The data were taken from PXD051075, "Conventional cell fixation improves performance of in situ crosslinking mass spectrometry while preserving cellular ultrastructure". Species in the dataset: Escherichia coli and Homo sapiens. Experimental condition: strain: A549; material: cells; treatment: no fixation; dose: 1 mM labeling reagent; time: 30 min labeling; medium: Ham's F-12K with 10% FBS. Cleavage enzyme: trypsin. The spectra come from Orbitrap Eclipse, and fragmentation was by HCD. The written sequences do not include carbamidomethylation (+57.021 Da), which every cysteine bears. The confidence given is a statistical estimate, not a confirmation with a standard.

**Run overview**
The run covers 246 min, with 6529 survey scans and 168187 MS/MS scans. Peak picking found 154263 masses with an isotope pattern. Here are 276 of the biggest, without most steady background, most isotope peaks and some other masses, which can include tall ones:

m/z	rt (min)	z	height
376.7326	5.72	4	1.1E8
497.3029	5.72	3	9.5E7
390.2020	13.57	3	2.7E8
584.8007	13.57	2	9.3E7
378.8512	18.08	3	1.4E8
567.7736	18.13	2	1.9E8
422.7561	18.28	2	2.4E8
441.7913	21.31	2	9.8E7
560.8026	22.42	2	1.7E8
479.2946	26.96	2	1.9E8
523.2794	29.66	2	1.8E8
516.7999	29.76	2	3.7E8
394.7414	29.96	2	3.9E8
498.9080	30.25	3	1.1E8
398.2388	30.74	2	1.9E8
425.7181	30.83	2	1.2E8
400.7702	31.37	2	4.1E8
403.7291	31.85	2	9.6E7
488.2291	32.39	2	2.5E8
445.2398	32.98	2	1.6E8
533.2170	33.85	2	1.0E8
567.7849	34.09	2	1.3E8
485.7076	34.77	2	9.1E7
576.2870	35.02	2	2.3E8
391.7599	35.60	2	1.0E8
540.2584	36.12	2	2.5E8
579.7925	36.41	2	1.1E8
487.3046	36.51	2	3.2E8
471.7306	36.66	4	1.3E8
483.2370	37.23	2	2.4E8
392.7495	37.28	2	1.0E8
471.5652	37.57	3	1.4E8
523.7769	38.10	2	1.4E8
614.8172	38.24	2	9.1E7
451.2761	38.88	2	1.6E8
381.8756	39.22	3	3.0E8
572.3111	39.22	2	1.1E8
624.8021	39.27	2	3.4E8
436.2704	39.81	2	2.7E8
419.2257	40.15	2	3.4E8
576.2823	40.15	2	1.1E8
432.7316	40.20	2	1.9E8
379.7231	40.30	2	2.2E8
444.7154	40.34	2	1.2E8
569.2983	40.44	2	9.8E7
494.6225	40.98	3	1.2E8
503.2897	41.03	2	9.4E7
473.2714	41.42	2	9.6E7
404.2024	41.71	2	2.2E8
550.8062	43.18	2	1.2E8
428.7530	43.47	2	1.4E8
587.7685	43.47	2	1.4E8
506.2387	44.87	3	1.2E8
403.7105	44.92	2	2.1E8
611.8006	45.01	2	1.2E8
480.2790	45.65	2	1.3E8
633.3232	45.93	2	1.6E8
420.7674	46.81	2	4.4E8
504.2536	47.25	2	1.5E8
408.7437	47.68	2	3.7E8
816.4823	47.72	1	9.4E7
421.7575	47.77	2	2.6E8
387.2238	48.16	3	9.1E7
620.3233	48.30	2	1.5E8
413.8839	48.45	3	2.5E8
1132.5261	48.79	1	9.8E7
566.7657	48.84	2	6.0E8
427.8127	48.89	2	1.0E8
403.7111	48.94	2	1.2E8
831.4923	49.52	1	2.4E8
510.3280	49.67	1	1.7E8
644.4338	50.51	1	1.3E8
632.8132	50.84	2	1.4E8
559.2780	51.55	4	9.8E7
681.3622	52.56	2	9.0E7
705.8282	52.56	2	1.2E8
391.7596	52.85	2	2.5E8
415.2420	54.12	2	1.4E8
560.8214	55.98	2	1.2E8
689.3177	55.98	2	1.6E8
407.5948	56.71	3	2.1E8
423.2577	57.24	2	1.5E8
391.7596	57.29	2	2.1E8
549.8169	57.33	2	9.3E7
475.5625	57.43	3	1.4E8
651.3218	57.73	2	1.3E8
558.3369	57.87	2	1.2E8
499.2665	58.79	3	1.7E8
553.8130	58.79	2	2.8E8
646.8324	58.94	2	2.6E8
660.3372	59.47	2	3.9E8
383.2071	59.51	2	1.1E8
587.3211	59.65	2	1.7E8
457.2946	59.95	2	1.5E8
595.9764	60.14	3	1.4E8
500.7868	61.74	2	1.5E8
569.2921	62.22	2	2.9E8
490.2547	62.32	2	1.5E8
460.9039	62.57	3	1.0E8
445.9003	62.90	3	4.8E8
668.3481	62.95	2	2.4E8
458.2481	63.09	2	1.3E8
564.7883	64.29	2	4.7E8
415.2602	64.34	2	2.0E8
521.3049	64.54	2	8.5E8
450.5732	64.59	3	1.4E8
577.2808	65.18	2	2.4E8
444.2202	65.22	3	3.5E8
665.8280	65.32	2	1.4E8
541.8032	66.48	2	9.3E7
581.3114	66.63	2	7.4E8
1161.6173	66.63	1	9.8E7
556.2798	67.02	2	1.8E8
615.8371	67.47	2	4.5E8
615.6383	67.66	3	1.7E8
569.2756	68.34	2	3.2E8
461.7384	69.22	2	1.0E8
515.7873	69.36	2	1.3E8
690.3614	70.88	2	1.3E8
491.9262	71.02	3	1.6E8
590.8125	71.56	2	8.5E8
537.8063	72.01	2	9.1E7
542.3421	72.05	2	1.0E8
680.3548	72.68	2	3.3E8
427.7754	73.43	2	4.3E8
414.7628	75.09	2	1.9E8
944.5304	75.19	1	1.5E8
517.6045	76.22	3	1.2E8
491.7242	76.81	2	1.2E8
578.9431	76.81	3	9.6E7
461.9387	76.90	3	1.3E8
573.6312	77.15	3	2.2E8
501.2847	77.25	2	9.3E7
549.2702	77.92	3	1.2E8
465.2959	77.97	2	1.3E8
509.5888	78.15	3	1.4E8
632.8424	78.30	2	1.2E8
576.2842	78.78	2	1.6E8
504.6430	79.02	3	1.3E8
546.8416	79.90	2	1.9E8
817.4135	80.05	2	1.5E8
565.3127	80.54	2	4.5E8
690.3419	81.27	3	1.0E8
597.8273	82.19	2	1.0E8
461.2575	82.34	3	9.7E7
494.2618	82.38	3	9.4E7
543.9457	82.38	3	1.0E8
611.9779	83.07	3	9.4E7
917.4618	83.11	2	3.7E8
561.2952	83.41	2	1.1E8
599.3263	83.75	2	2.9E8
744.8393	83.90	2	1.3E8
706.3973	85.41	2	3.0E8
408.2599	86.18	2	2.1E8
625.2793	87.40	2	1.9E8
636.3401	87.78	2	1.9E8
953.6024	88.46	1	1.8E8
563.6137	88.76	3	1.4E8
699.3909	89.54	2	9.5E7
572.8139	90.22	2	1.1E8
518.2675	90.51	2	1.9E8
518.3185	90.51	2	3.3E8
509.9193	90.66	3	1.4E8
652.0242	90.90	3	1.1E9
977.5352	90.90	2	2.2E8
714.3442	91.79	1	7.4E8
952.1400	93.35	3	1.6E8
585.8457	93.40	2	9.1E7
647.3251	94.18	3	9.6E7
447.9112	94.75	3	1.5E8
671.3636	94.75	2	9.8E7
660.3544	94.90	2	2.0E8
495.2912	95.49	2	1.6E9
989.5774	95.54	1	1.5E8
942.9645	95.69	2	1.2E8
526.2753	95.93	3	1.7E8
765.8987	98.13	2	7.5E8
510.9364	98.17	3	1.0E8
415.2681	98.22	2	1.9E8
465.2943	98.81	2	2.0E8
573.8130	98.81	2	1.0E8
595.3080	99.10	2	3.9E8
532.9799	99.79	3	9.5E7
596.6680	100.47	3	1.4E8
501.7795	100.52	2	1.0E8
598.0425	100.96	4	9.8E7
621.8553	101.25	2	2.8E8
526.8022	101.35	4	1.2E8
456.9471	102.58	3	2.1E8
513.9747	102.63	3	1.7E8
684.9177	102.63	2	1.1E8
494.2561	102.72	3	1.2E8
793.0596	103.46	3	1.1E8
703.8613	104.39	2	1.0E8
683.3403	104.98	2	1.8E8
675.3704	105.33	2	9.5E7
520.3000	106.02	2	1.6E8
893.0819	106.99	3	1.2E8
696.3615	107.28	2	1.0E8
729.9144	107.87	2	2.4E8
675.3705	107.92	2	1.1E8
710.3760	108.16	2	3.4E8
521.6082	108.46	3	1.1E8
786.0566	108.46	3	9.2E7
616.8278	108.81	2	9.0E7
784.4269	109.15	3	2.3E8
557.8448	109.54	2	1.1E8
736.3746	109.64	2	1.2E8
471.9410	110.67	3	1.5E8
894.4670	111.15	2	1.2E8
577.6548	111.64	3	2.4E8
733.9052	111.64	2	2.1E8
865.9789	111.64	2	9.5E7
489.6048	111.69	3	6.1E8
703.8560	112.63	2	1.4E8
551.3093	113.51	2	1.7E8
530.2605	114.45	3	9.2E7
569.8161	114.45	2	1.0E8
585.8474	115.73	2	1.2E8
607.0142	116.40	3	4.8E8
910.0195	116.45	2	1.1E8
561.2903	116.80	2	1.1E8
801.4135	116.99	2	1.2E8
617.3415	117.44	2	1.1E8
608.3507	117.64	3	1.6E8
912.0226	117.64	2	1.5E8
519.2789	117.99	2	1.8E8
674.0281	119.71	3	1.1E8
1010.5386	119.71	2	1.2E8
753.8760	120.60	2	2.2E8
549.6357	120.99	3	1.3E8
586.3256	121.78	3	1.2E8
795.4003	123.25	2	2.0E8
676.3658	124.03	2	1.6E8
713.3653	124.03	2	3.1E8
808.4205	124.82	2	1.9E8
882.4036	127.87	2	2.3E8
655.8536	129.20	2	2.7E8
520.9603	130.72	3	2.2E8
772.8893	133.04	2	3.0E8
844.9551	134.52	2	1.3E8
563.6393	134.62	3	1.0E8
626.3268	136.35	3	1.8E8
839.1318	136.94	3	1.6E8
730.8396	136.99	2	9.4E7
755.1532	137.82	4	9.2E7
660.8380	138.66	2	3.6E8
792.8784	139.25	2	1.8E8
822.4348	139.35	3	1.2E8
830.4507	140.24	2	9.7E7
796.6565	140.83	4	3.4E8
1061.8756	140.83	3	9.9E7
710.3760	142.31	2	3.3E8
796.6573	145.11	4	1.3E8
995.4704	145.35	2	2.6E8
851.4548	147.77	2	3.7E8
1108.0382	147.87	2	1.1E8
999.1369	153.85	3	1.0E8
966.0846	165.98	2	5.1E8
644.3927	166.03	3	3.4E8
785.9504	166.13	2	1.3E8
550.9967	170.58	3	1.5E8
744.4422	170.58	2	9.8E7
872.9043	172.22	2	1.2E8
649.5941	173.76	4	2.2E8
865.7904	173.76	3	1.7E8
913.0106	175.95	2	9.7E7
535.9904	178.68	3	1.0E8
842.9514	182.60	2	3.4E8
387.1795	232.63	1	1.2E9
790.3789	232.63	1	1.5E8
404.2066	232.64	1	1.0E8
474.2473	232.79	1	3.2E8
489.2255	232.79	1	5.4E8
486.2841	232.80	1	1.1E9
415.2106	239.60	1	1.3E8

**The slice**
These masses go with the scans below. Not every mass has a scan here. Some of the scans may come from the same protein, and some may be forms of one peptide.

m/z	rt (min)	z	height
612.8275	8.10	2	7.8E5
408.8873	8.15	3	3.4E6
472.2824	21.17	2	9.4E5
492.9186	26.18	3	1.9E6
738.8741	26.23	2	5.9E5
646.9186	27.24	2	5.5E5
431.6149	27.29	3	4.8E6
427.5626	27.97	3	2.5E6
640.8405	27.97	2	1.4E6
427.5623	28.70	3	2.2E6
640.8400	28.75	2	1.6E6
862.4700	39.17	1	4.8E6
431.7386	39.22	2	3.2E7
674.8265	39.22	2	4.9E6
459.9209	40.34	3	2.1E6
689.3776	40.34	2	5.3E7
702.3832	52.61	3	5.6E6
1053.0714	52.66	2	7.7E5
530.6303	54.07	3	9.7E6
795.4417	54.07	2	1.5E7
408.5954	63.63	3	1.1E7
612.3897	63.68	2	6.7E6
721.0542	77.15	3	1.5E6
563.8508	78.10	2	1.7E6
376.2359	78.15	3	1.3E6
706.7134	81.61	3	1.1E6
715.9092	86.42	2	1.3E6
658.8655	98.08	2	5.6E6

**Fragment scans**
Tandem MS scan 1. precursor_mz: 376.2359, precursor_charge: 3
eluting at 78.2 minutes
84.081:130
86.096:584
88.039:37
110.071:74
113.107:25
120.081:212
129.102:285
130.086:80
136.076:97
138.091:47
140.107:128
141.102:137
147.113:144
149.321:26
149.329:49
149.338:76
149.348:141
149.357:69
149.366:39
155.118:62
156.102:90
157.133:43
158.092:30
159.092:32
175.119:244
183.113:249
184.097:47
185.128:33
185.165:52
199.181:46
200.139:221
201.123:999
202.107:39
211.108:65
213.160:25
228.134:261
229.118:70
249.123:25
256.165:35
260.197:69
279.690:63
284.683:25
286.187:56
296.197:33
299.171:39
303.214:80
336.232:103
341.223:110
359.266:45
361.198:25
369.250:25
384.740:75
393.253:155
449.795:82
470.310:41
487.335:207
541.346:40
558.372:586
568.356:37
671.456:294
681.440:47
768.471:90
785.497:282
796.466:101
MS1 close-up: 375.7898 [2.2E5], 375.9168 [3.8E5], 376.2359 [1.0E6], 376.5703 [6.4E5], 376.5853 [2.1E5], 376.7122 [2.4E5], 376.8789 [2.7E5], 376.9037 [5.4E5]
Top hit: DLINLAK[Propionyl]KR [90%]
Source protein: rRNA 2'-O-methyltransferase fibrillarin (FBL, P22087)
Ions assigned: 175.119 -> y1, 303.214 -> y2, 487.335 -> y3, 558.372 -> y4, 279.690 -> y4²⁺, 671.456 -> y5, 336.232 -> y5²⁺, 785.497 -> y6, 393.253 -> y6²⁺, 449.795 -> y7²⁺, 229.118 -> b2, 158.092 -> y1-NH3, 286.187 -> y2-NH3, 470.310 -> y3-NH3, 541.346 -> y4-NH3, 768.471 -> y6-NH3, 384.740 -> y6-NH3²⁺, 211.108 -> b2-H2O, 88.039 -> a1, 201.123 -> a2, 157.133 -> int LA-CO, 185.128 -> int LA, 200.139 -> int IN-CO, 228.134 -> int IN, 256.165 -> int AK[Propionyl], 299.171 -> int NLA, 369.250 -> int LAK[Propionyl], 84.081 -> imm K-NH3, 86.096 -> imm L/I

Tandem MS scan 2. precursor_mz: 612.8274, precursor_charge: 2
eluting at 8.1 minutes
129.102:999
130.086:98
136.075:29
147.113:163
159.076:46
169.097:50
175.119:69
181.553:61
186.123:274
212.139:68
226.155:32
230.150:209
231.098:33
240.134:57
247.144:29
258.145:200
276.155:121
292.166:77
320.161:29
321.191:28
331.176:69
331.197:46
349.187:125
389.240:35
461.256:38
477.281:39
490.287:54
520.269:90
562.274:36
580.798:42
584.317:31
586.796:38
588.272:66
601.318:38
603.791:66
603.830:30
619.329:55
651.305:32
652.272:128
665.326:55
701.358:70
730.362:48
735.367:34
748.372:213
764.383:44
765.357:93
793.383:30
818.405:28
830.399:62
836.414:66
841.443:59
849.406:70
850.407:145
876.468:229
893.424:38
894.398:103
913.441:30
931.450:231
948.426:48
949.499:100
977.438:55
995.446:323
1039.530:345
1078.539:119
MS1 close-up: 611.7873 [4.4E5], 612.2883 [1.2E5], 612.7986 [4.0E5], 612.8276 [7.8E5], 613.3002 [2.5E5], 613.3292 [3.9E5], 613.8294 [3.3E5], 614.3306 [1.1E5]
Top hit: GKYKEETIEK [99%]
Source protein: Large ribosomal subunit protein uL24 (RPL26, P61254)
Ions assigned: 147.113 -> y1, 276.155 -> y2, 389.240 -> y3, 490.287 -> y4, 619.329 -> y5, 748.372 -> y6, 876.468 -> y7, 1039.530 -> y8, 520.269 -> y8²⁺, 584.317 -> y9²⁺, 186.123 -> b2, 349.187 -> b3, 477.281 -> b4, 735.367 -> b6, 836.414 -> b7, 949.499 -> b8, 1078.539 -> b9, 129.102 -> y1-H2O, 130.086 -> y1-NH3, 258.145 -> y2-H2O, 601.318 -> y5-H2O, 730.362 -> y6-H2O, 169.097 -> b2-NH3, 331.176 -> b3-H2O, 818.405 -> b7-H2O, 321.191 -> a3, 231.098 -> int ET, 292.166 -> int KY, 136.075 -> imm Y
Probable co-eluting peptide: TKTEISEM[Oxidation]NR, charge 2, m/z 612.80; its peaks: 175.119 -> y1, 230.150 -> b2, 331.197 -> b3, 652.272 -> y5, 765.357 -> y6, 894.398 -> y7, 995.446 -> y8

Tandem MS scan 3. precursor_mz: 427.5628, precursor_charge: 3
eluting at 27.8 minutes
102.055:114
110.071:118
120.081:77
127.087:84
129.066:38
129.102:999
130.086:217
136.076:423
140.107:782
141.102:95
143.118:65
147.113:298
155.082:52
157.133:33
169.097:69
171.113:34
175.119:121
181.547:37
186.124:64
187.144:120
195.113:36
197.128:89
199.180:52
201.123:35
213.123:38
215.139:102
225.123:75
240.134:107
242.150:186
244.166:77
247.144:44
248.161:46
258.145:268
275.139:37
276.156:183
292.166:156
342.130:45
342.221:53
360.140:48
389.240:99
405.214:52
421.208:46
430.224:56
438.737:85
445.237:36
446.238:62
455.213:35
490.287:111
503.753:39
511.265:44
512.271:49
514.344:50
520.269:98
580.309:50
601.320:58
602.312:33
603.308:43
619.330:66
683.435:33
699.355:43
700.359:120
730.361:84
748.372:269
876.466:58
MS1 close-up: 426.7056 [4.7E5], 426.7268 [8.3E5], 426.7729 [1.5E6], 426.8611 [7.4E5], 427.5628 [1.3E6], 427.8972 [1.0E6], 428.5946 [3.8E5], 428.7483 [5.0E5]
Compared with scan 2, this peptide measures about 56.03 Da heavier. Shared peaks include scan 2's y1, y2, y3, y4, y5, y6, y7 and y8²⁺. Moved by the same mass: that scan's b2 to 242.150, b3 to 405.214.
Top hit: GK[Propionyl]YKEETIEK [90%]
Source protein: Large ribosomal subunit protein uL24 (RPL26, P61254)
Ions assigned: 147.113 -> y1, 276.156 -> y2, 389.240 -> y3, 490.287 -> y4, 619.330 -> y5, 748.372 -> y6, 876.466 -> y7, 438.737 -> y7²⁺, 520.269 -> y8²⁺, 242.150 -> b2, 405.214 -> b3, 129.102 -> y1-H2O, 130.086 -> y1-NH3, 258.145 -> y2-H2O, 601.320 -> y5-H2O, 730.361 -> y6-H2O, 430.224 -> y7-NH3²⁺, 511.265 -> y8-H2O²⁺, 225.123 -> b2-NH3, 342.130 -> int EET-H2O, 360.140 -> int EET, 421.208 -> int YKE, 102.055 -> imm E, 136.076 -> imm Y

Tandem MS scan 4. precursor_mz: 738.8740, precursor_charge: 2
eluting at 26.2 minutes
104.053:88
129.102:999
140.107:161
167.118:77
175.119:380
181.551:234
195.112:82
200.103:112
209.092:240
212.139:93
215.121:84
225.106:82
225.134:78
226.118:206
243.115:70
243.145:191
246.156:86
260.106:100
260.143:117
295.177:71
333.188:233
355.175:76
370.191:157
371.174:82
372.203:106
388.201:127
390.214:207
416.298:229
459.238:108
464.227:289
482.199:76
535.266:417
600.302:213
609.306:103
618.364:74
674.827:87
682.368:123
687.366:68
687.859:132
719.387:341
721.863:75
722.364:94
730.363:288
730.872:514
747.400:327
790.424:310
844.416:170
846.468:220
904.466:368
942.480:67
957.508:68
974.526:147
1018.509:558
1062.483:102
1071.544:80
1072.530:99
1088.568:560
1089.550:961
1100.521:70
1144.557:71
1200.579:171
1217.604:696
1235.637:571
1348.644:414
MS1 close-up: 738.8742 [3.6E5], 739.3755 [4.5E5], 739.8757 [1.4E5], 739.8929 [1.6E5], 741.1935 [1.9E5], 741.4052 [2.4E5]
Top hit: KMQANNAK[Propionyl]AMSAR [90%]
Source protein: Large ribosomal subunit protein eL29 (RPL29, P47914)
Ions assigned: 175.119 -> y1, 246.156 -> y2, 333.188 -> y3, 464.227 -> y4, 535.266 -> y5, 719.387 -> y6, 790.424 -> y7, 904.466 -> y8, 1018.509 -> y9, 1089.550 -> y10, 1217.604 -> y11, 609.306 -> y11²⁺, 1348.644 -> y12, 674.827 -> y12²⁺, 260.143 -> b2, 388.201 -> b3, 459.238 -> b4, 942.480 -> b8, 1144.557 -> b10, 1071.544 -> y10-H2O, 1200.579 -> y11-NH3, 600.302 -> y11-H2O²⁺, 243.115 -> b2-NH3, 370.191 -> b3-H2O, 371.174 -> b3-NH3, 730.363 -> precursor-NH3²⁺, 200.103 -> int QA, 260.106 -> int MQ, 104.053 -> imm M

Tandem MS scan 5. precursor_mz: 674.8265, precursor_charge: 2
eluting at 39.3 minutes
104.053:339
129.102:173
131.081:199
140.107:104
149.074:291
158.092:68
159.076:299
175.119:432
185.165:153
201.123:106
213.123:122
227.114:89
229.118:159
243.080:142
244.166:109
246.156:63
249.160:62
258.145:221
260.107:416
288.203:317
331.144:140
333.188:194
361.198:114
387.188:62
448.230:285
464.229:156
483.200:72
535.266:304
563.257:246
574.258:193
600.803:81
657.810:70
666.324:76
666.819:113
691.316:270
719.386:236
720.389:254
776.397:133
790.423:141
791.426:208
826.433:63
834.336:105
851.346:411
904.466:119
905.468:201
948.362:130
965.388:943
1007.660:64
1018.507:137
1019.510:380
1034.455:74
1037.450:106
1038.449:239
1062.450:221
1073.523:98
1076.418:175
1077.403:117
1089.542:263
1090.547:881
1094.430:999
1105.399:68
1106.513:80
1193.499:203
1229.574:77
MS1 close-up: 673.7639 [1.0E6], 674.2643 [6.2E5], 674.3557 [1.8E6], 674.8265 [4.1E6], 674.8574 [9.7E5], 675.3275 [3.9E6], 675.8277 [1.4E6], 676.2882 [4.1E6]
Relative to scan 4, the neutral mass is about 128.10 Da lighter. The peaks in common include scan 4's y3, y4, y5, y6, y7, y8, y9 and y10. Shifted by that mass: scan 4's b3 to 260.107 (b2 here), b4 to 331.144 (b3 here).
Top hit: MQANNAK[Propionyl]AMSAR [90%]
Source protein: Large ribosomal subunit protein eL29 (RPL29, P47914)
Ions assigned: 175.119 -> y1, 246.156 -> y2, 333.188 -> y3, 464.229 -> y4, 535.266 -> y5, 719.386 -> y6, 790.423 -> y7, 904.466 -> y8, 1018.507 -> y9, 1089.542 -> y10, 260.107 -> b2, 331.144 -> b3, 158.092 -> y1-NH3, 243.080 -> b2-NH3, 104.053 -> imm M

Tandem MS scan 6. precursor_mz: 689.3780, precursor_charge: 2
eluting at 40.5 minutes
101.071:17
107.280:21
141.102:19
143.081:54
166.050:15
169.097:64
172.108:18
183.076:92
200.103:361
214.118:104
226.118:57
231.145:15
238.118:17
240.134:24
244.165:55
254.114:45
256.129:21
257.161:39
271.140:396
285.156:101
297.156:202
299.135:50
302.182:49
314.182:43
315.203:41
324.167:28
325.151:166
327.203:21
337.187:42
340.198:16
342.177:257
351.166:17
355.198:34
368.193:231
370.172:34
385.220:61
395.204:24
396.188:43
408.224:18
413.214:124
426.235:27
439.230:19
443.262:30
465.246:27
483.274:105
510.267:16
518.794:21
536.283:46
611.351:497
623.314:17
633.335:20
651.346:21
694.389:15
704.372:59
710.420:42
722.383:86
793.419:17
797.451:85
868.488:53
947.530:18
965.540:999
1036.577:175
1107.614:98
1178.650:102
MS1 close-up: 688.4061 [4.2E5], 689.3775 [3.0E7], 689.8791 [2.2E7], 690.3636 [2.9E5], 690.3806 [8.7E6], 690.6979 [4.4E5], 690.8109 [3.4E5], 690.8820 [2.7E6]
Top hit: AQAAAPASVPAQAPK [99%]
Source protein: Large ribosomal subunit protein eL29 (RPL29, P47914)
Ions assigned: 244.165 -> y2, 315.203 -> y3, 443.262 -> y4, 611.351 -> y6, 710.420 -> y7, 797.451 -> y8, 868.488 -> y9, 965.540 -> y10, 483.274 -> y10²⁺, 1036.577 -> y11, 518.794 -> y11²⁺, 1107.614 -> y12, 1178.650 -> y13, 200.103 -> b2, 271.140 -> b3, 342.177 -> b4, 413.214 -> b5, 510.267 -> b6, 426.235 -> y4-NH3, 947.530 -> y10-H2O, 183.076 -> b2-NH3, 254.114 -> b3-NH3, 324.167 -> b4-H2O, 325.151 -> b4-NH3, 395.204 -> b5-H2O, 396.188 -> b5-NH3, 172.108 -> a2, 314.182 -> a4, 385.220 -> a5, 141.102 -> int AP-CO, 143.081 -> int AA, 169.097 -> int AP, 214.118 -> int AAA, 238.118 -> int PAS-H2O, 240.134 -> int AAP, 256.129 -> int PAS, 297.156 -> int PAQ, 355.198 -> int PASV, 368.193 -> int PAQA, 465.246 -> int PAQAP, 101.071 -> imm Q

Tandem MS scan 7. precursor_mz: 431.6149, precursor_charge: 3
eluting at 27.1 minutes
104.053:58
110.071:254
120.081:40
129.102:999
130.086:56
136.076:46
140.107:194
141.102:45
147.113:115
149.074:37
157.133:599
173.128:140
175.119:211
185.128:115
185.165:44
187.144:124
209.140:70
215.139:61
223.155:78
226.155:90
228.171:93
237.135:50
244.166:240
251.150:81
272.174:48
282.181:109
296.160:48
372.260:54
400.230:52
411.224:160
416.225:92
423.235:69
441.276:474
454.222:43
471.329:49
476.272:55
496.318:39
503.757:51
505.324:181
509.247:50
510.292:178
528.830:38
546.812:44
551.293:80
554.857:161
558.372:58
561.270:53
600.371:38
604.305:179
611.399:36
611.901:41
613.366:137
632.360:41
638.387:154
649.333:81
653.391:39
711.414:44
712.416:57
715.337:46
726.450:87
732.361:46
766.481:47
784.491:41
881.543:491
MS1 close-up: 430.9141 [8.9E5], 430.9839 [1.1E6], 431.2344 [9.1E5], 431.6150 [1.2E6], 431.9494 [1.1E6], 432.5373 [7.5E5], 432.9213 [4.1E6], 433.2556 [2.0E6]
Top hit: ALVKPK[Propionyl]EVKPK [90%]
Source protein: Large ribosomal subunit protein eL29 (RPL29, P47914)
Ions assigned: 147.113 -> y1, 244.166 -> y2, 372.260 -> y3, 471.329 -> y4, 600.371 -> y5, 784.491 -> y6, 881.543 -> y7, 441.276 -> y7²⁺, 505.324 -> y8²⁺, 554.857 -> y9²⁺, 611.399 -> y10²⁺, 185.128 -> b2, 129.102 -> y1-H2O, 130.086 -> y1-NH3, 226.155 -> y2-H2O, 766.481 -> y6-H2O, 496.318 -> y8-H2O²⁺, 157.133 -> a2, 411.224 -> int PK[Propionyl]E, 510.292 -> int PK[Propionyl]EV, 638.387 -> int PK[Propionyl]EVK, 611.901 -> y10²⁺+i

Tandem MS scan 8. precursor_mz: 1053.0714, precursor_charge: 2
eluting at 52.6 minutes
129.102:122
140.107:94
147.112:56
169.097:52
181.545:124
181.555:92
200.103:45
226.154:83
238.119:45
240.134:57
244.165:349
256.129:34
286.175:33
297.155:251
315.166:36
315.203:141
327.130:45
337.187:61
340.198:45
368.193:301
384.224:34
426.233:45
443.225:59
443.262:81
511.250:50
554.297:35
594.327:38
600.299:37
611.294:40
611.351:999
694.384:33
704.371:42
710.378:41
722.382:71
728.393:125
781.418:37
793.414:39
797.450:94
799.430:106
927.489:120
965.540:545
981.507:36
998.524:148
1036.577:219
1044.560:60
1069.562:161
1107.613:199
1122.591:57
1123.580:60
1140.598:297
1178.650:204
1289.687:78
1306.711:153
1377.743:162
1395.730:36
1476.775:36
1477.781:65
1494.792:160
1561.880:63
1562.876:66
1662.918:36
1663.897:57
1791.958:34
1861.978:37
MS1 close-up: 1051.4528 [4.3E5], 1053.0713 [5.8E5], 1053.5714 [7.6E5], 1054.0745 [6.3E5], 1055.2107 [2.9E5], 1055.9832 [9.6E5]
Against scan 6, this peptide measures about 727.39 Da heavier. The peaks in common include scan 6's y3, y4, y6, y8, y10, y11, y12 and y13. Moved by the same mass: scan 6's b2 to 927.489 (b8 here), b3 to 998.524 (b9 here), b4 to 1069.562 (b10 here), b5 to 1140.598 (b11 here).
Top hit: AKDQTK[Propionyl]AQAAAPASVPAQAPK [90%]
Source protein: Large ribosomal subunit protein eL29 (RPL29, P47914)
Ions assigned: 147.112 -> y1, 244.165 -> y2, 315.203 -> y3, 443.262 -> y4, 611.351 -> y6, 797.450 -> y8, 965.540 -> y10, 1036.577 -> y11, 1107.613 -> y12, 1178.650 -> y13, 1306.711 -> y14, 1377.743 -> y15, 1561.880 -> y16, 1662.918 -> y17, 315.166 -> b3, 443.225 -> b4, 728.393 -> b6, 799.430 -> b7, 927.489 -> b8, 998.524 -> b9, 1069.562 -> b10, 1140.598 -> b11, 1395.730 -> b14, 1494.792 -> b15, 1861.978 -> b19, 129.102 -> y1-H2O, 226.154 -> y2-H2O, 426.233 -> y4-NH3, 594.327 -> y6-NH3, 1289.687 -> y14-NH3, 297.155 -> b3-H2O, 710.378 -> b6-H2O, 781.418 -> b7-H2O, 981.507 -> b9-NH3, 1122.591 -> b11-H2O, 1123.580 -> b11-NH3, 1476.775 -> b15-H2O, 1044.560 -> precursor-NH3²⁺, 169.097 -> int AP, 200.103 -> int AQ, 238.119 -> int PAS-H2O, 240.134 -> int AAP, 256.129 -> int PAS, 286.175 -> int TK[Propionyl], 368.193 -> int PAQA, 384.224 -> int K[Propionyl]AQ, 1477.781 -> b15-H2O+i, 1562.876 -> y16+i

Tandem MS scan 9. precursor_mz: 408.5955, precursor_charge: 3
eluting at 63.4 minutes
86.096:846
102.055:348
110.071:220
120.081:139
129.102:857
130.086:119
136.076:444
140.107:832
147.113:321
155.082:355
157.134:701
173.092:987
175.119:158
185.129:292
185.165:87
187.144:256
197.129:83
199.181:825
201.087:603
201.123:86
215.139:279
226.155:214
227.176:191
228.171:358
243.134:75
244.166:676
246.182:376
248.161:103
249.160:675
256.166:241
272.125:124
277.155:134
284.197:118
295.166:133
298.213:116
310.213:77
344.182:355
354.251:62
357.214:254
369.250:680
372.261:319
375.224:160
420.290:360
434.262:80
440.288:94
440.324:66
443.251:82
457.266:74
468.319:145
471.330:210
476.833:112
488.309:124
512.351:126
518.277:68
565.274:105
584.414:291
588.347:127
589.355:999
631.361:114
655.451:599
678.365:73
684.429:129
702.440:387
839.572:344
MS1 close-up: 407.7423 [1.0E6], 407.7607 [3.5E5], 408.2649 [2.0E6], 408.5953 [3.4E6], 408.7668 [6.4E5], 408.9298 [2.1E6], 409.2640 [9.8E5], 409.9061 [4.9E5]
Top hit: AEAIK[Propionyl]ALVKPK [90%]
Source protein: Large ribosomal subunit protein eL29 (RPL29, P47914)
Ions assigned: 147.113 -> y1, 244.166 -> y2, 372.261 -> y3, 471.330 -> y4, 584.414 -> y5, 655.451 -> y6, 839.572 -> y7, 420.290 -> y7²⁺, 476.833 -> y8²⁺, 512.351 -> y9²⁺, 201.087 -> b2, 272.125 -> b3, 129.102 -> y1-H2O, 130.086 -> y1-NH3, 226.155 -> y2-H2O, 354.251 -> y3-H2O, 284.197 -> y5-NH3²⁺, 468.319 -> y8-NH3²⁺, 173.092 -> a2, 369.250 -> int AIK[Propionyl], 440.288 -> int AIK[Propionyl]A, 86.096 -> imm L/I, 102.055 -> imm E

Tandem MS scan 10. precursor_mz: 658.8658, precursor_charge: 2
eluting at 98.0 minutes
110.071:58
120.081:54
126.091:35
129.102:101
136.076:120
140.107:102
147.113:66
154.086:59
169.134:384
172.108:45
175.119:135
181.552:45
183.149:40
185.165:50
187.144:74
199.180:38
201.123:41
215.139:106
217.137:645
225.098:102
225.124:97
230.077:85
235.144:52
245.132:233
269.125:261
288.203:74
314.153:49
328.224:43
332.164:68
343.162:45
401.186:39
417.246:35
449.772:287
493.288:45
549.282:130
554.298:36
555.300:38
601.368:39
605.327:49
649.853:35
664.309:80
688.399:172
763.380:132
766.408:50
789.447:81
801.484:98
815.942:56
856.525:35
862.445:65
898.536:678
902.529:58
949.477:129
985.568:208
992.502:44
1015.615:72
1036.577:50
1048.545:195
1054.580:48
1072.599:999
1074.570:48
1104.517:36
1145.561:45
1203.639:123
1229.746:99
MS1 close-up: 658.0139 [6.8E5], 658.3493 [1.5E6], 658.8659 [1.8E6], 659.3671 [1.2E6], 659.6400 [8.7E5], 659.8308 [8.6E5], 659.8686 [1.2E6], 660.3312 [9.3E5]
Top hit: IMSSPLSK[Propionyl]ELR [90%]
Source protein: Large ribosomal subunit protein uL24 (RPL26, P61254) (or a close relative)
Ions assigned: 175.119 -> y1, 288.203 -> y2, 417.246 -> y3, 601.368 -> y4, 688.399 -> y5, 801.484 -> y6, 898.536 -> y7, 449.772 -> y7²⁺, 985.568 -> y8, 493.288 -> y8²⁺, 1072.599 -> y9, 1203.639 -> y10, 245.132 -> b2, 332.164 -> b3, 1054.580 -> y9-H2O, 314.153 -> b3-H2O, 401.186 -> b4-H2O, 217.137 -> a2, 201.123 -> int LS

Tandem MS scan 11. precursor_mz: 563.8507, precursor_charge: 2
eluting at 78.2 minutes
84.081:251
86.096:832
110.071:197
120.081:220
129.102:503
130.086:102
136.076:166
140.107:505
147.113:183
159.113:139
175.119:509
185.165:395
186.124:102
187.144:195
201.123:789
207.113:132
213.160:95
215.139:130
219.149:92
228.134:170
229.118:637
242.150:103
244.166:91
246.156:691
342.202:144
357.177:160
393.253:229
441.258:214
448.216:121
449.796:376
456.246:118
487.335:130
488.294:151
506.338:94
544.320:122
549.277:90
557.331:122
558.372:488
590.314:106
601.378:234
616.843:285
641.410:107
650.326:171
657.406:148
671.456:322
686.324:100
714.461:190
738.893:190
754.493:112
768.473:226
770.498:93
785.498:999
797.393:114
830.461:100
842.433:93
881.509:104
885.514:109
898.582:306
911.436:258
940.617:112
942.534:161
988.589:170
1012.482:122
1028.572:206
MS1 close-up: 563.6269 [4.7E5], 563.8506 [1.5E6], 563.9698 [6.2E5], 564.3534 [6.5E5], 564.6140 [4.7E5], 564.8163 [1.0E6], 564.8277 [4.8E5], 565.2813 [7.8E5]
The same neutral mass as scan 1, at another charge and at about the same time. The peaks in common include scan 1's b2, y1, y3, y4, y5, y6, y6²⁺ and y7²⁺.
Top hit: DLINLAK[Propionyl]KR [85%]
Source protein: rRNA 2'-O-methyltransferase fibrillarin (FBL, P22087)
Ions assigned: 175.119 -> y1, 487.335 -> y3, 558.372 -> y4, 671.456 -> y5, 785.498 -> y6, 393.253 -> y6²⁺, 898.582 -> y7, 449.796 -> y7²⁺, 506.338 -> y8²⁺, 229.118 -> b2, 342.202 -> b3, 456.246 -> b4, 768.473 -> y6-NH3, 201.123 -> a2, 228.134 -> int IN, 84.081 -> imm K-NH3, 86.096 -> imm L/I

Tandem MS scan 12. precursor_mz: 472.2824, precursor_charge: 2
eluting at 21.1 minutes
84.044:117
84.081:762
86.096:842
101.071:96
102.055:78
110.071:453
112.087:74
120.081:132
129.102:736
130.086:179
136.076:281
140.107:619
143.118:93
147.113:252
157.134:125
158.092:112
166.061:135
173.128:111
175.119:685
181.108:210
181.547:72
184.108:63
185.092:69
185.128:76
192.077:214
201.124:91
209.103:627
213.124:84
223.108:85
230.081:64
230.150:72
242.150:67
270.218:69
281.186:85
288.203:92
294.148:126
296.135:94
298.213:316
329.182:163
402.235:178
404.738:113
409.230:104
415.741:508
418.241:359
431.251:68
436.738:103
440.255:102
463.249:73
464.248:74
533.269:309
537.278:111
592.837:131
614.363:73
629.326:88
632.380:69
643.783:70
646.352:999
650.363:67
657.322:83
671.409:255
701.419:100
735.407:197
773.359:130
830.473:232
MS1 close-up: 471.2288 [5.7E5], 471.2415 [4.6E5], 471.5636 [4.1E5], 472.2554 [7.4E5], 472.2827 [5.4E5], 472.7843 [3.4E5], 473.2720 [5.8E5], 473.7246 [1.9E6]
Top hit: LK[Propionyl]LDKDR [90%]
Source protein: Large ribosomal subunit protein uL24 (RPL26, P61254) (or a close relative)
Ions assigned: 175.119 -> y1, 418.241 -> y3, 533.269 -> y4, 646.352 -> y5, 830.473 -> y6, 415.741 -> y6²⁺, 298.213 -> b2, 158.092 -> y1-NH3, 629.326 -> y5-NH3, 281.186 -> b2-NH3, 270.218 -> a2, 84.081 -> imm K-NH3, 86.096 -> imm L/I, 112.087 -> imm R-NH3

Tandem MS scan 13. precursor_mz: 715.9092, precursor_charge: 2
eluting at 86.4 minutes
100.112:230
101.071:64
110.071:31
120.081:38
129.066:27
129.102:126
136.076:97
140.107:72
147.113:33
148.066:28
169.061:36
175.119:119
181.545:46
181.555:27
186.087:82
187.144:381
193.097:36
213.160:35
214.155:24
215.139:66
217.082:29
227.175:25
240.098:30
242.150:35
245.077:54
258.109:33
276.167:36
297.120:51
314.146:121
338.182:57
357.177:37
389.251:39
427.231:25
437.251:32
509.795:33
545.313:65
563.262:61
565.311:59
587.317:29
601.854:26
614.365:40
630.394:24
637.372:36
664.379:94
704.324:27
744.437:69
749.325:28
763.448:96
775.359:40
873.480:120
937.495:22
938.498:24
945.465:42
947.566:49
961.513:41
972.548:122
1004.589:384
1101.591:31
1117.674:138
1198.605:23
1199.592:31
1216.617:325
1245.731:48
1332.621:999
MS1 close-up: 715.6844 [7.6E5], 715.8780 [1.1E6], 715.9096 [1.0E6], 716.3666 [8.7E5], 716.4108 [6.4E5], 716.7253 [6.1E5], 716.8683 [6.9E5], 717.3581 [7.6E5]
Top hit: GQQIGK[Propionyl]VVQVYR [90%]
Source protein: Large ribosomal subunit protein uL24 (RPL26, P61254) (or a close relative)
Ions assigned: 175.119 -> y1, 338.182 -> y2, 437.251 -> y3, 565.311 -> y4, 664.379 -> y5, 763.448 -> y6, 947.566 -> y7, 1004.589 -> y8, 1117.674 -> y9, 1245.731 -> y10, 186.087 -> b2, 314.146 -> b3, 427.231 -> b4, 169.061 -> b2-NH3, 297.120 -> b3-NH3, 101.071 -> imm Q, 136.076 -> imm Y

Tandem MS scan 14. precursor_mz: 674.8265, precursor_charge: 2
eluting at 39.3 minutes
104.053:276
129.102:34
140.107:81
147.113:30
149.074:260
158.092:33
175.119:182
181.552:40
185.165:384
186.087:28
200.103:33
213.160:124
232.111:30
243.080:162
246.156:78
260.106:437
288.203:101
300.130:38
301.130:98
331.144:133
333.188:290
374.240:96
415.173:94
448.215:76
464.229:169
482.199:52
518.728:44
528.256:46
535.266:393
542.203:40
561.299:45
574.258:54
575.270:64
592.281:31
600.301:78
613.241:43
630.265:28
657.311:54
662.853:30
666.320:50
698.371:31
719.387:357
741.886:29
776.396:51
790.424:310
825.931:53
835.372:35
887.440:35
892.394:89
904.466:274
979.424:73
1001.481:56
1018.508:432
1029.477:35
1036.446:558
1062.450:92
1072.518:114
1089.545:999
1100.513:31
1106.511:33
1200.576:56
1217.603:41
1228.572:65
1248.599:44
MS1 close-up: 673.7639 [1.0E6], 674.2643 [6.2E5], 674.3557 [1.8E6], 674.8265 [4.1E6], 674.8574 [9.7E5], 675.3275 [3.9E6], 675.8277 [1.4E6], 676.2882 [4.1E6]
Same precursor as scan 5 and at about the same time. Shared peaks include that scan's y3, y4, y5, y6, y7, y8, y9 and y10.
Top hit: MQANNAK[Propionyl]AMSAR [90%]
Source protein: Large ribosomal subunit protein eL29 (RPL29, P47914)
Ions assigned: 175.119 -> y1, 246.156 -> y2, 333.188 -> y3, 464.229 -> y4, 535.266 -> y5, 719.387 -> y6, 790.424 -> y7, 904.466 -> y8, 1018.508 -> y9, 1089.545 -> y10, 1217.603 -> y11, 260.106 -> b2, 331.144 -> b3, 630.265 -> b6, 158.092 -> y1-NH3, 887.440 -> y8-NH3, 1001.481 -> y9-NH3, 1072.518 -> y10-NH3, 1200.576 -> y11-NH3, 600.301 -> y11-H2O²⁺, 243.080 -> b2-NH3, 542.203 -> b5-NH3, 613.241 -> b6-NH3, 232.111 -> a2, 666.320 -> precursor-NH3²⁺, 186.087 -> int AN, 200.103 -> int QA, 300.130 -> int ANN, 104.053 -> imm M

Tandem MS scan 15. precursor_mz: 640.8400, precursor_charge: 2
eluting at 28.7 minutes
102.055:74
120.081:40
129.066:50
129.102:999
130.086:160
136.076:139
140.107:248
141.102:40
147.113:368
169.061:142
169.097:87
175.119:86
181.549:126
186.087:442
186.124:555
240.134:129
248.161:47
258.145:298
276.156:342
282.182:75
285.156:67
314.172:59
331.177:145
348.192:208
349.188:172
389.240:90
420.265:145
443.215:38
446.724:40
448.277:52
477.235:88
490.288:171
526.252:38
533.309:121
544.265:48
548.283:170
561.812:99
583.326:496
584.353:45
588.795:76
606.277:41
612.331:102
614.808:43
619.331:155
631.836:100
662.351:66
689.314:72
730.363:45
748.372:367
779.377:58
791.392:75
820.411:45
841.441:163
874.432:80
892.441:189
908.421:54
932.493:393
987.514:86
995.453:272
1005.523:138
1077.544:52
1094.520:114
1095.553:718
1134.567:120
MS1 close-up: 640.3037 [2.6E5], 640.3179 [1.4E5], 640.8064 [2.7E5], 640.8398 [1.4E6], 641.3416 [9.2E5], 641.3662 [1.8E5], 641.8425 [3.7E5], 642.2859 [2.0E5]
The same neutral mass as scan 3, in a different charge state. A modification may sit on another residue here, which would move the fragments between the two sites. Recurring here: that scan's y1, y2, y3, y4, y5 and y6.
Top hit: GKYK[Propionyl]EETIEK [90%]
Source protein: Large ribosomal subunit protein uL24 (RPL26, P61254)
Ions assigned: 147.113 -> y1, 276.156 -> y2, 389.240 -> y3, 490.288 -> y4, 619.331 -> y5, 748.372 -> y6, 932.493 -> y7, 1095.553 -> y8, 548.283 -> y8²⁺, 612.331 -> y9²⁺, 186.124 -> b2, 349.188 -> b3, 533.309 -> b4, 662.351 -> b5, 791.392 -> b6, 892.441 -> b7, 446.724 -> b7²⁺, 1005.523 -> b8, 1134.567 -> b9, 129.102 -> y1-H2O, 130.086 -> y1-NH3, 258.145 -> y2-H2O, 730.363 -> y6-H2O, 1077.544 -> y8-H2O, 169.097 -> b2-NH3, 331.177 -> b3-H2O, 874.432 -> b7-H2O, 987.514 -> b8-H2O, 631.836 -> precursor-H2O²⁺, 314.172 -> int K[Propionyl]E, 348.192 -> int YK[Propionyl], 443.215 -> int K[Propionyl]EE, 477.235 -> int YK[Propionyl]E, 544.265 -> int K[Propionyl]EET, 606.277 -> int YK[Propionyl]EE, 102.055 -> imm E, 136.076 -> imm Y

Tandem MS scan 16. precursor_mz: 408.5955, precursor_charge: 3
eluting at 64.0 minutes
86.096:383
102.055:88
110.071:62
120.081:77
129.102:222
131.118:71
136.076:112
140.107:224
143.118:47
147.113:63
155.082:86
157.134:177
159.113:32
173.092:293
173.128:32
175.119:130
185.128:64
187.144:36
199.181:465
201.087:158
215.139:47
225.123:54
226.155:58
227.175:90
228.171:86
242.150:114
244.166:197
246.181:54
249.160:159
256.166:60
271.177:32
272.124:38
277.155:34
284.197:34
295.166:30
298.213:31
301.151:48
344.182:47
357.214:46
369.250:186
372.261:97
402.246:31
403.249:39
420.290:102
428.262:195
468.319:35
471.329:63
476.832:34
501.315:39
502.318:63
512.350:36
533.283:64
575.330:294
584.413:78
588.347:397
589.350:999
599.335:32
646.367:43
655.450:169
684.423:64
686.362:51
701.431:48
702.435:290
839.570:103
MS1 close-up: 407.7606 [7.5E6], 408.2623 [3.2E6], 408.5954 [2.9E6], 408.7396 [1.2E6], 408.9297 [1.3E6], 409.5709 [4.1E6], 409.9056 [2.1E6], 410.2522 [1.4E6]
Same precursor as scan 9. The peaks in common include scan 9's y3, y4, y5, y6, y7, y7²⁺, y8²⁺ and y9²⁺.
Top hit: AEAIK[Propionyl]ALVKPK [90%]
Source protein: Large ribosomal subunit protein eL29 (RPL29, P47914)
Ions assigned: 147.113 -> y1, 244.166 -> y2, 372.261 -> y3, 471.329 -> y4, 584.413 -> y5, 655.450 -> y6, 839.570 -> y7, 420.290 -> y7²⁺, 476.832 -> y8²⁺, 512.350 -> y9²⁺, 201.087 -> b2, 272.124 -> b3, 129.102 -> y1-H2O, 226.155 -> y2-H2O, 284.197 -> y5-NH3²⁺, 468.319 -> y8-NH3²⁺, 173.092 -> a2, 369.250 -> int AIK[Propionyl], 86.096 -> imm L/I, 102.055 -> imm E

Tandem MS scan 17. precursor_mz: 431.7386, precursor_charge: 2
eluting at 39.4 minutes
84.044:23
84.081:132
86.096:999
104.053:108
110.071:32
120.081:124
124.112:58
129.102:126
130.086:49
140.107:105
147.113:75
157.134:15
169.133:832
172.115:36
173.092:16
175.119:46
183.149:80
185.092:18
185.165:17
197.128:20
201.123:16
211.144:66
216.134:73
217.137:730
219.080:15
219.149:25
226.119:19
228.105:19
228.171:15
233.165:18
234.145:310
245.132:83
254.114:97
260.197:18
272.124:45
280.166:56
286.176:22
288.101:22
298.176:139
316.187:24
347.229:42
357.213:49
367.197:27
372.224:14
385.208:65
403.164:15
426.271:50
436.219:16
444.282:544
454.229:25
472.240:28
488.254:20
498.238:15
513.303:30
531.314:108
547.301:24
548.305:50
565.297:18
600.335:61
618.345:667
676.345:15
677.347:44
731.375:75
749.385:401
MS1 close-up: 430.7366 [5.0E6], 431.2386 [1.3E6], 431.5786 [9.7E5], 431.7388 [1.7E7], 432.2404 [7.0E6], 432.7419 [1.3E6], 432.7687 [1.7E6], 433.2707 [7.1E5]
Relative to scan 10, the neutral mass is about 454.25 Da lighter. The peaks in common include scan 10's b2. Moved by the same mass: scan 10's y4 to 147.113 (y1 here), y5 to 234.145 (y2 here), y6 to 347.229 (y3 here), y7 to 444.282 (y4 here), y8 to 531.314 (y5 here).
Top hit: IMSSPLSK [99%]
Source protein: Large ribosomal subunit protein uL24 (RPL26, P61254) (or a close relative)
Ions assigned: 147.113 -> y1, 234.145 -> y2, 347.229 -> y3, 444.282 -> y4, 531.314 -> y5, 618.345 -> y6, 749.385 -> y7, 245.132 -> b2, 129.102 -> y1-H2O, 130.086 -> y1-NH3, 216.134 -> y2-H2O, 426.271 -> y4-H2O, 513.303 -> y5-H2O, 600.335 -> y6-H2O, 731.375 -> y7-H2O, 498.238 -> b5-H2O, 217.137 -> a2, 183.149 -> int PL-CO, 185.092 -> int SP, 201.123 -> int LS, 211.144 -> int PL, 219.080 -> int MS, 254.114 -> int SSP-H2O, 272.124 -> int SSP, 280.166 -> int SPL-H2O, 298.176 -> int SPL, 385.208 -> int SSPL, 403.164 -> int MSSP, 84.081 -> imm K-NH3, 86.096 -> imm L/I, 104.053 -> imm M

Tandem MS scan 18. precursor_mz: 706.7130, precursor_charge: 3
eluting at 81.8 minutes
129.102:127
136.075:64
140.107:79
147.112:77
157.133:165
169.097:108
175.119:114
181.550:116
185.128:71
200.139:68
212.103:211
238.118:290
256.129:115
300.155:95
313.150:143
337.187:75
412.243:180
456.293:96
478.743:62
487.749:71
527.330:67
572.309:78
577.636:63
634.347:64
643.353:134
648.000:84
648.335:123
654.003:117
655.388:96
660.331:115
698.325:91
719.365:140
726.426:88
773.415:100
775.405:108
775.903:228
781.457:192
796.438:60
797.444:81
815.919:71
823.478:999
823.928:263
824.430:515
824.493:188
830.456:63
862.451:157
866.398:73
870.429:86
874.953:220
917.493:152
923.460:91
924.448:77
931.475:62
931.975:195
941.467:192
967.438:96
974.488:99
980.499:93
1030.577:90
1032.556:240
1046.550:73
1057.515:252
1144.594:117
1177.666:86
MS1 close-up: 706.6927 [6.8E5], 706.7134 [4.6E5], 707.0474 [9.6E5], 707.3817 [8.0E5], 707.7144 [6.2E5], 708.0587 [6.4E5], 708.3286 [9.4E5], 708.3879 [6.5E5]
Top hit: DQTK[Propionyl]AQAAAPASVPAQAPK[Propionyl]R [35%]
Source protein: Large ribosomal subunit protein eL29 (RPL29, P47914), if the peptide is right
Ions assigned: 175.119 -> y1, 456.293 -> y3, 527.330 -> y4, 655.388 -> y5, 726.426 -> y6, 823.478 -> y7, 412.243 -> y7²⁺, 1177.666 -> y11, 870.429 -> b8, 941.467 -> b9, 648.335 -> b13²⁺, 256.129 -> b4-H2O²⁺, 923.460 -> b9-H2O, 924.448 -> b9-NH3

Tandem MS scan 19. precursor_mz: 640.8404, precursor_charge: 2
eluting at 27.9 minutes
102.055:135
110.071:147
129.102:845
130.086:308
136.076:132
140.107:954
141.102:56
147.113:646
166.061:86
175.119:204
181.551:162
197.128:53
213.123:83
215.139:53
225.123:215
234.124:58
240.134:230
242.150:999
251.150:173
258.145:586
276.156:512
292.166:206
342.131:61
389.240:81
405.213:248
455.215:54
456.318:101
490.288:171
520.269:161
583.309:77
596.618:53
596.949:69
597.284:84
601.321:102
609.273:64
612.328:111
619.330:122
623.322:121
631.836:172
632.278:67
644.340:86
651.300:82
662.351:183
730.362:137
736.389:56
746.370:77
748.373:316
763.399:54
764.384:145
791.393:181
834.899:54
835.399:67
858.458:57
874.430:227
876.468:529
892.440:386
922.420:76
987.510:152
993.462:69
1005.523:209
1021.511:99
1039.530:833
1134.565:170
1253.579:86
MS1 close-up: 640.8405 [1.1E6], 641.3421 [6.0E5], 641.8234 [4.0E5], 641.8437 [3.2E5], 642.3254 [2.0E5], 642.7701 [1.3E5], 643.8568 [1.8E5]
Same neutral mass as scan 3, in a different charge state and at about the same time. Shared peaks include scan 3's y1, y2, y3, y4, y5, y6, y7 and y8²⁺.
Top hit: GK[Propionyl]YKEETIEK [90%]
Source protein: Large ribosomal subunit protein uL24 (RPL26, P61254)
Ions assigned: 147.113 -> y1, 276.156 -> y2, 389.240 -> y3, 490.288 -> y4, 619.330 -> y5, 748.373 -> y6, 876.468 -> y7, 1039.530 -> y8, 520.269 -> y8²⁺, 612.328 -> y9²⁺, 242.150 -> b2, 405.213 -> b3, 662.351 -> b5, 791.393 -> b6, 892.440 -> b7, 1005.523 -> b8, 1134.565 -> b9, 129.102 -> y1-H2O, 130.086 -> y1-NH3, 258.145 -> y2-H2O, 601.321 -> y5-H2O, 730.362 -> y6-H2O, 858.458 -> y7-H2O, 1021.511 -> y8-H2O, 225.123 -> b2-NH3, 644.340 -> b5-H2O, 874.430 -> b7-H2O, 987.510 -> b8-H2O, 763.399 -> a6, 631.836 -> precursor-H2O²⁺, 197.128 -> int TI-H2O, 215.139 -> int TI, 292.166 -> int YK, 102.055 -> imm E, 136.076 -> imm Y

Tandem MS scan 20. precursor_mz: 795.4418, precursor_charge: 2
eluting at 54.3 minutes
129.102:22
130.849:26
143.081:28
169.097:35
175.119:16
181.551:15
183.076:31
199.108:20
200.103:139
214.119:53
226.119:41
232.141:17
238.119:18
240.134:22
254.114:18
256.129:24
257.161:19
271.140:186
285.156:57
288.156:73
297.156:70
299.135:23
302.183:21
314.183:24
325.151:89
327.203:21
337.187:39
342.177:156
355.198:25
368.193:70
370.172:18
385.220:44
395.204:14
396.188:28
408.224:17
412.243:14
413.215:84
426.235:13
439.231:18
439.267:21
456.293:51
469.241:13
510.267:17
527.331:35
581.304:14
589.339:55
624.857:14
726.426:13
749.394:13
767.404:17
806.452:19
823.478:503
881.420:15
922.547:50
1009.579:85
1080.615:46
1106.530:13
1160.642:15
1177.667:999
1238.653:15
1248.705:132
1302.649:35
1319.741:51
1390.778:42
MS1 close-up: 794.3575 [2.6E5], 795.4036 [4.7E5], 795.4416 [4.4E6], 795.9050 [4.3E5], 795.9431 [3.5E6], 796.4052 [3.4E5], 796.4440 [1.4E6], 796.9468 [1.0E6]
Compared with scan 6, the neutral mass is about 212.13 Da heavier. Recurring here: that scan's b2, b3, b4, b5 and b6. Shifted by that mass: that scan's y2 to 456.293 (y3 here), y3 to 527.331 (y4 here), y6 to 823.478 (y7 here), y7 to 922.547 (y8 here), y8 to 1009.579 (y9 here).
Top hit: AQAAAPASVPAQAPK[Propionyl]R [90%]
Source protein: Large ribosomal subunit protein eL29 (RPL29, P47914)
Ions assigned: 175.119 -> y1, 456.293 -> y3, 527.331 -> y4, 726.426 -> y6, 823.478 -> y7, 922.547 -> y8, 1009.579 -> y9, 1080.615 -> y10, 1177.667 -> y11, 589.339 -> y11²⁺, 1248.705 -> y12, 624.857 -> y12²⁺, 1319.741 -> y13, 1390.778 -> y14, 200.103 -> b2, 271.140 -> b3, 342.177 -> b4, 413.215 -> b5, 510.267 -> b6, 581.304 -> b7, 767.404 -> b9, 439.267 -> y3-NH3, 806.452 -> y7-NH3, 1160.642 -> y11-NH3, 183.076 -> b2-NH3, 254.114 -> b3-NH3, 325.151 -> b4-NH3, 395.204 -> b5-H2O, 396.188 -> b5-NH3, 749.394 -> b9-H2O, 314.183 -> a4, 385.220 -> a5, 143.081 -> int AA, 169.097 -> int AP, 214.119 -> int AAA, 238.119 -> int PAS-H2O, 240.134 -> int AAP, 256.129 -> int PAS, 297.156 -> int PAQ, 355.198 -> int PASV, 368.193 -> int PAQA

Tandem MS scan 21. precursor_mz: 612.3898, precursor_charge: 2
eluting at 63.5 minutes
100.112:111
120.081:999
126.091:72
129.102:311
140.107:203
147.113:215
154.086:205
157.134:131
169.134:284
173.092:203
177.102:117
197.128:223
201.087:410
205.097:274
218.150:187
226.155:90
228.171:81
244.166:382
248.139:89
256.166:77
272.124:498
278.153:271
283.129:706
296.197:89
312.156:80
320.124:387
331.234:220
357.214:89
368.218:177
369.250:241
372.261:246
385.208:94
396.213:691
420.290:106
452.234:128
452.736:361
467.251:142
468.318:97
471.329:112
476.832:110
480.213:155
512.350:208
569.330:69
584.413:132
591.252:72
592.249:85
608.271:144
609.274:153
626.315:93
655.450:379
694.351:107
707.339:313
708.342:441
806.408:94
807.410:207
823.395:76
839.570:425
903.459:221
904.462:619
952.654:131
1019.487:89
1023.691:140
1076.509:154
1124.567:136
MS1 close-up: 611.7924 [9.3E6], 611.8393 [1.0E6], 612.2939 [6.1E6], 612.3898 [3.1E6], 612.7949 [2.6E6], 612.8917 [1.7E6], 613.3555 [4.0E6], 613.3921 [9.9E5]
Same neutral mass as scan 9, in a different charge state and at about the same time. Shared peaks include that scan's y3, y4, y5, y6, y7, y7²⁺, y8²⁺ and y9²⁺.
Top hit: AEAIK[Propionyl]ALVKPK [90%]
Source protein: Large ribosomal subunit protein eL29 (RPL29, P47914)
Ions assigned: 147.113 -> y1, 244.166 -> y2, 372.261 -> y3, 471.329 -> y4, 584.413 -> y5, 655.450 -> y6, 839.570 -> y7, 420.290 -> y7²⁺, 952.654 -> y8, 476.832 -> y8²⁺, 1023.691 -> y9, 512.350 -> y9²⁺, 201.087 -> b2, 272.124 -> b3, 385.208 -> b4, 569.330 -> b5, 129.102 -> y1-H2O, 226.155 -> y2-H2O, 468.318 -> y8-NH3²⁺, 173.092 -> a2, 357.214 -> a4, 369.250 -> int AIK[Propionyl]

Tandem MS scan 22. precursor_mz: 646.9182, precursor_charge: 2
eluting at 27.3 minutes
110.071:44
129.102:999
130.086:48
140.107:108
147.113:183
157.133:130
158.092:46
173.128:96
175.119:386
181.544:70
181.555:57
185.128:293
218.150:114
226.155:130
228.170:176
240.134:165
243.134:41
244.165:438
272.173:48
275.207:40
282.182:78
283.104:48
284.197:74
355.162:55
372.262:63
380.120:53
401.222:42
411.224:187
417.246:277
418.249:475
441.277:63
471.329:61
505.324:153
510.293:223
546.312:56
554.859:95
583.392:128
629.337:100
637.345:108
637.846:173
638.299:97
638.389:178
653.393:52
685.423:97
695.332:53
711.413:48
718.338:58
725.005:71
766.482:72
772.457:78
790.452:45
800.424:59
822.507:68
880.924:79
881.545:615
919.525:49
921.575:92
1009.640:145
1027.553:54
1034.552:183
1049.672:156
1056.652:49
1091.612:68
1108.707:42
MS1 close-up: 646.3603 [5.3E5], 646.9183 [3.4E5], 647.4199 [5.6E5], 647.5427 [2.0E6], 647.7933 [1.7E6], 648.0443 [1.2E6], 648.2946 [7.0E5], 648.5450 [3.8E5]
Same neutral mass as scan 7, at another charge and at about the same time. Shared peaks include that scan's y1, y2, y3, y4, y7, y7²⁺, y8²⁺ and y9²⁺.
Top hit: ALVKPK[Propionyl]EVKPK [85%]
Source protein: Large ribosomal subunit protein eL29 (RPL29, P47914)
Ions assigned: 147.113 -> y1, 244.165 -> y2, 372.262 -> y3, 471.329 -> y4, 881.545 -> y7, 441.277 -> y7²⁺, 1009.640 -> y8, 505.324 -> y8²⁺, 1108.707 -> y9, 554.859 -> y9²⁺, 185.128 -> b2, 284.197 -> b3, 822.507 -> b7, 921.575 -> b8, 1049.672 -> b9, 129.102 -> y1-H2O, 130.086 -> y1-NH3, 226.155 -> y2-H2O, 766.482 -> y6-H2O, 157.133 -> a2, 411.224 -> int PK[Propionyl]E, 510.293 -> int PK[Propionyl]EV, 638.389 -> int PK[Propionyl]EVK

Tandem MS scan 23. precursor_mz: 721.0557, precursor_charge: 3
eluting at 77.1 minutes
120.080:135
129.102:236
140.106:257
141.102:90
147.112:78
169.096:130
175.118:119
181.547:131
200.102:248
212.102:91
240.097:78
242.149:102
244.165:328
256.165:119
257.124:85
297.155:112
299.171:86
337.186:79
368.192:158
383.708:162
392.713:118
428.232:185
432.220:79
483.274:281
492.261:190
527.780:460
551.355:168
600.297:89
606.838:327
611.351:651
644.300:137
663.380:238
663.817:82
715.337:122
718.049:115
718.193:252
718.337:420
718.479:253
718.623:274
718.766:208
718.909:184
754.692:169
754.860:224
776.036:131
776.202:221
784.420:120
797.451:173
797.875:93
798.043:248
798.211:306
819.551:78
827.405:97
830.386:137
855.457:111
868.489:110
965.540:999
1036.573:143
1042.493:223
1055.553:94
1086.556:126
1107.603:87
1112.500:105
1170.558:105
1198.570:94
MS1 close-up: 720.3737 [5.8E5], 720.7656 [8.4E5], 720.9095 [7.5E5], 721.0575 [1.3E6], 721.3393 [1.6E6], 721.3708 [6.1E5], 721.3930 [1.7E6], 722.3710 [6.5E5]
Compared with scan 8, this peptide measures about 56.02 Da heavier. Shared peaks include scan 8's y1, y2, y6, y8, y10 and y11. Moved by the same mass: that scan's b6 to 784.420, b7 to 855.457.
Top hit: AK[Propionyl]DQTK[Propionyl]AQAAAPASVPAQAPK [75%]
Source protein: Large ribosomal subunit protein eL29 (RPL29, P47914), if the peptide is right
Ions assigned: 147.112 -> y1, 244.165 -> y2, 611.351 -> y6, 797.451 -> y8, 868.489 -> y9, 965.540 -> y10, 483.274 -> y10²⁺, 1036.573 -> y11, 256.165 -> b2, 600.297 -> b5, 784.420 -> b6, 392.713 -> b6²⁺, 855.457 -> b7, 428.232 -> b7²⁺, 492.261 -> b8²⁺, 527.780 -> b9²⁺, 129.102 -> y1-H2O, 383.708 -> b6-H2O²⁺, 297.155 -> int PAQ, 368.192 -> int PAQA

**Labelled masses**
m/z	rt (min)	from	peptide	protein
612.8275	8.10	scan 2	GKYKEETIEK	RPL26
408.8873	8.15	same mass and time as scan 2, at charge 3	GKYKEETIEK	RPL26
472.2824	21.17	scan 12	LK[Propionyl]LDKDR	RPL26 (or a close relative)
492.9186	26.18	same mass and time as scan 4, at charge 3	KMQANNAK[Propionyl]AMSAR	RPL29
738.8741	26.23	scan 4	KMQANNAK[Propionyl]AMSAR	RPL29
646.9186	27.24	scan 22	ALVKPK[Propionyl]EVKPK	RPL29
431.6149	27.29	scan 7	ALVKPK[Propionyl]EVKPK	RPL29
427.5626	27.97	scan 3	GK[Propionyl]YKEETIEK	RPL26
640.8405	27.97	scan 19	GK[Propionyl]YKEETIEK	RPL26
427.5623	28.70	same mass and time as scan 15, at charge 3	GKYK[Propionyl]EETIEK	RPL26
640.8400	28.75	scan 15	GKYK[Propionyl]EETIEK	RPL26
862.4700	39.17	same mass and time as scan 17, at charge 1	IMSSPLSK	RPL26 (or a close relative)
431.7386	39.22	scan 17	IMSSPLSK	RPL26 (or a close relative)
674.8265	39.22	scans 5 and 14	MQANNAK[Propionyl]AMSAR	RPL29
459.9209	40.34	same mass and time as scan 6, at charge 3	AQAAAPASVPAQAPK	RPL29
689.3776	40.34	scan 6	AQAAAPASVPAQAPK	RPL29
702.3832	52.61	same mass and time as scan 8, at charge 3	AKDQTK[Propionyl]AQAAAPASVPAQAPK	RPL29
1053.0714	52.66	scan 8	AKDQTK[Propionyl]AQAAAPASVPAQAPK	RPL29
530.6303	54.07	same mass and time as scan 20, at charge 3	AQAAAPASVPAQAPK[Propionyl]R	RPL29
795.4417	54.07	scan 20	AQAAAPASVPAQAPK[Propionyl]R	RPL29
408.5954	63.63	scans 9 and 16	AEAIK[Propionyl]ALVKPK	RPL29
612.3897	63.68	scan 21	AEAIK[Propionyl]ALVKPK	RPL29
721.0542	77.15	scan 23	AK[Propionyl]DQTK[Propionyl]AQAAAPASVPAQAPK (uncertain)	RPL29, if the peptide is right
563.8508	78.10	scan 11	DLINLAK[Propionyl]KR	FBL
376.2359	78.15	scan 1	DLINLAK[Propionyl]KR	FBL
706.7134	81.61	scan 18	DQTK[Propionyl]AQAAAPASVPAQAPK[Propionyl]R (only a guess)	RPL29, if the peptide is right
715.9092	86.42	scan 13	GQQIGK[Propionyl]VVQVYR	RPL26 (or a close relative)
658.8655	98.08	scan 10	IMSSPLSK[Propionyl]ELR	RPL26 (or a close relative)

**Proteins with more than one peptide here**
- Scans 2, 3, 10, 12, 13, 15, 17 and 19: 5 peptides of Large ribosomal subunit protein uL24 (RPL26, P61254). These scans cover residues 29-39, 64-75, 109-115 and 133-142 of its 145 residues. 4 of the peptides could also come from a close relative.
- Scans 4, 5, 6, 7, 8, 9, 14, 16, 20, 21 and 22: 7 peptides of Large ribosomal subunit protein eL29 (RPL29, P47914). These scans cover residues 56-84 and 129-150 of its 159 residues. Scans 18 and 23 may belong here too.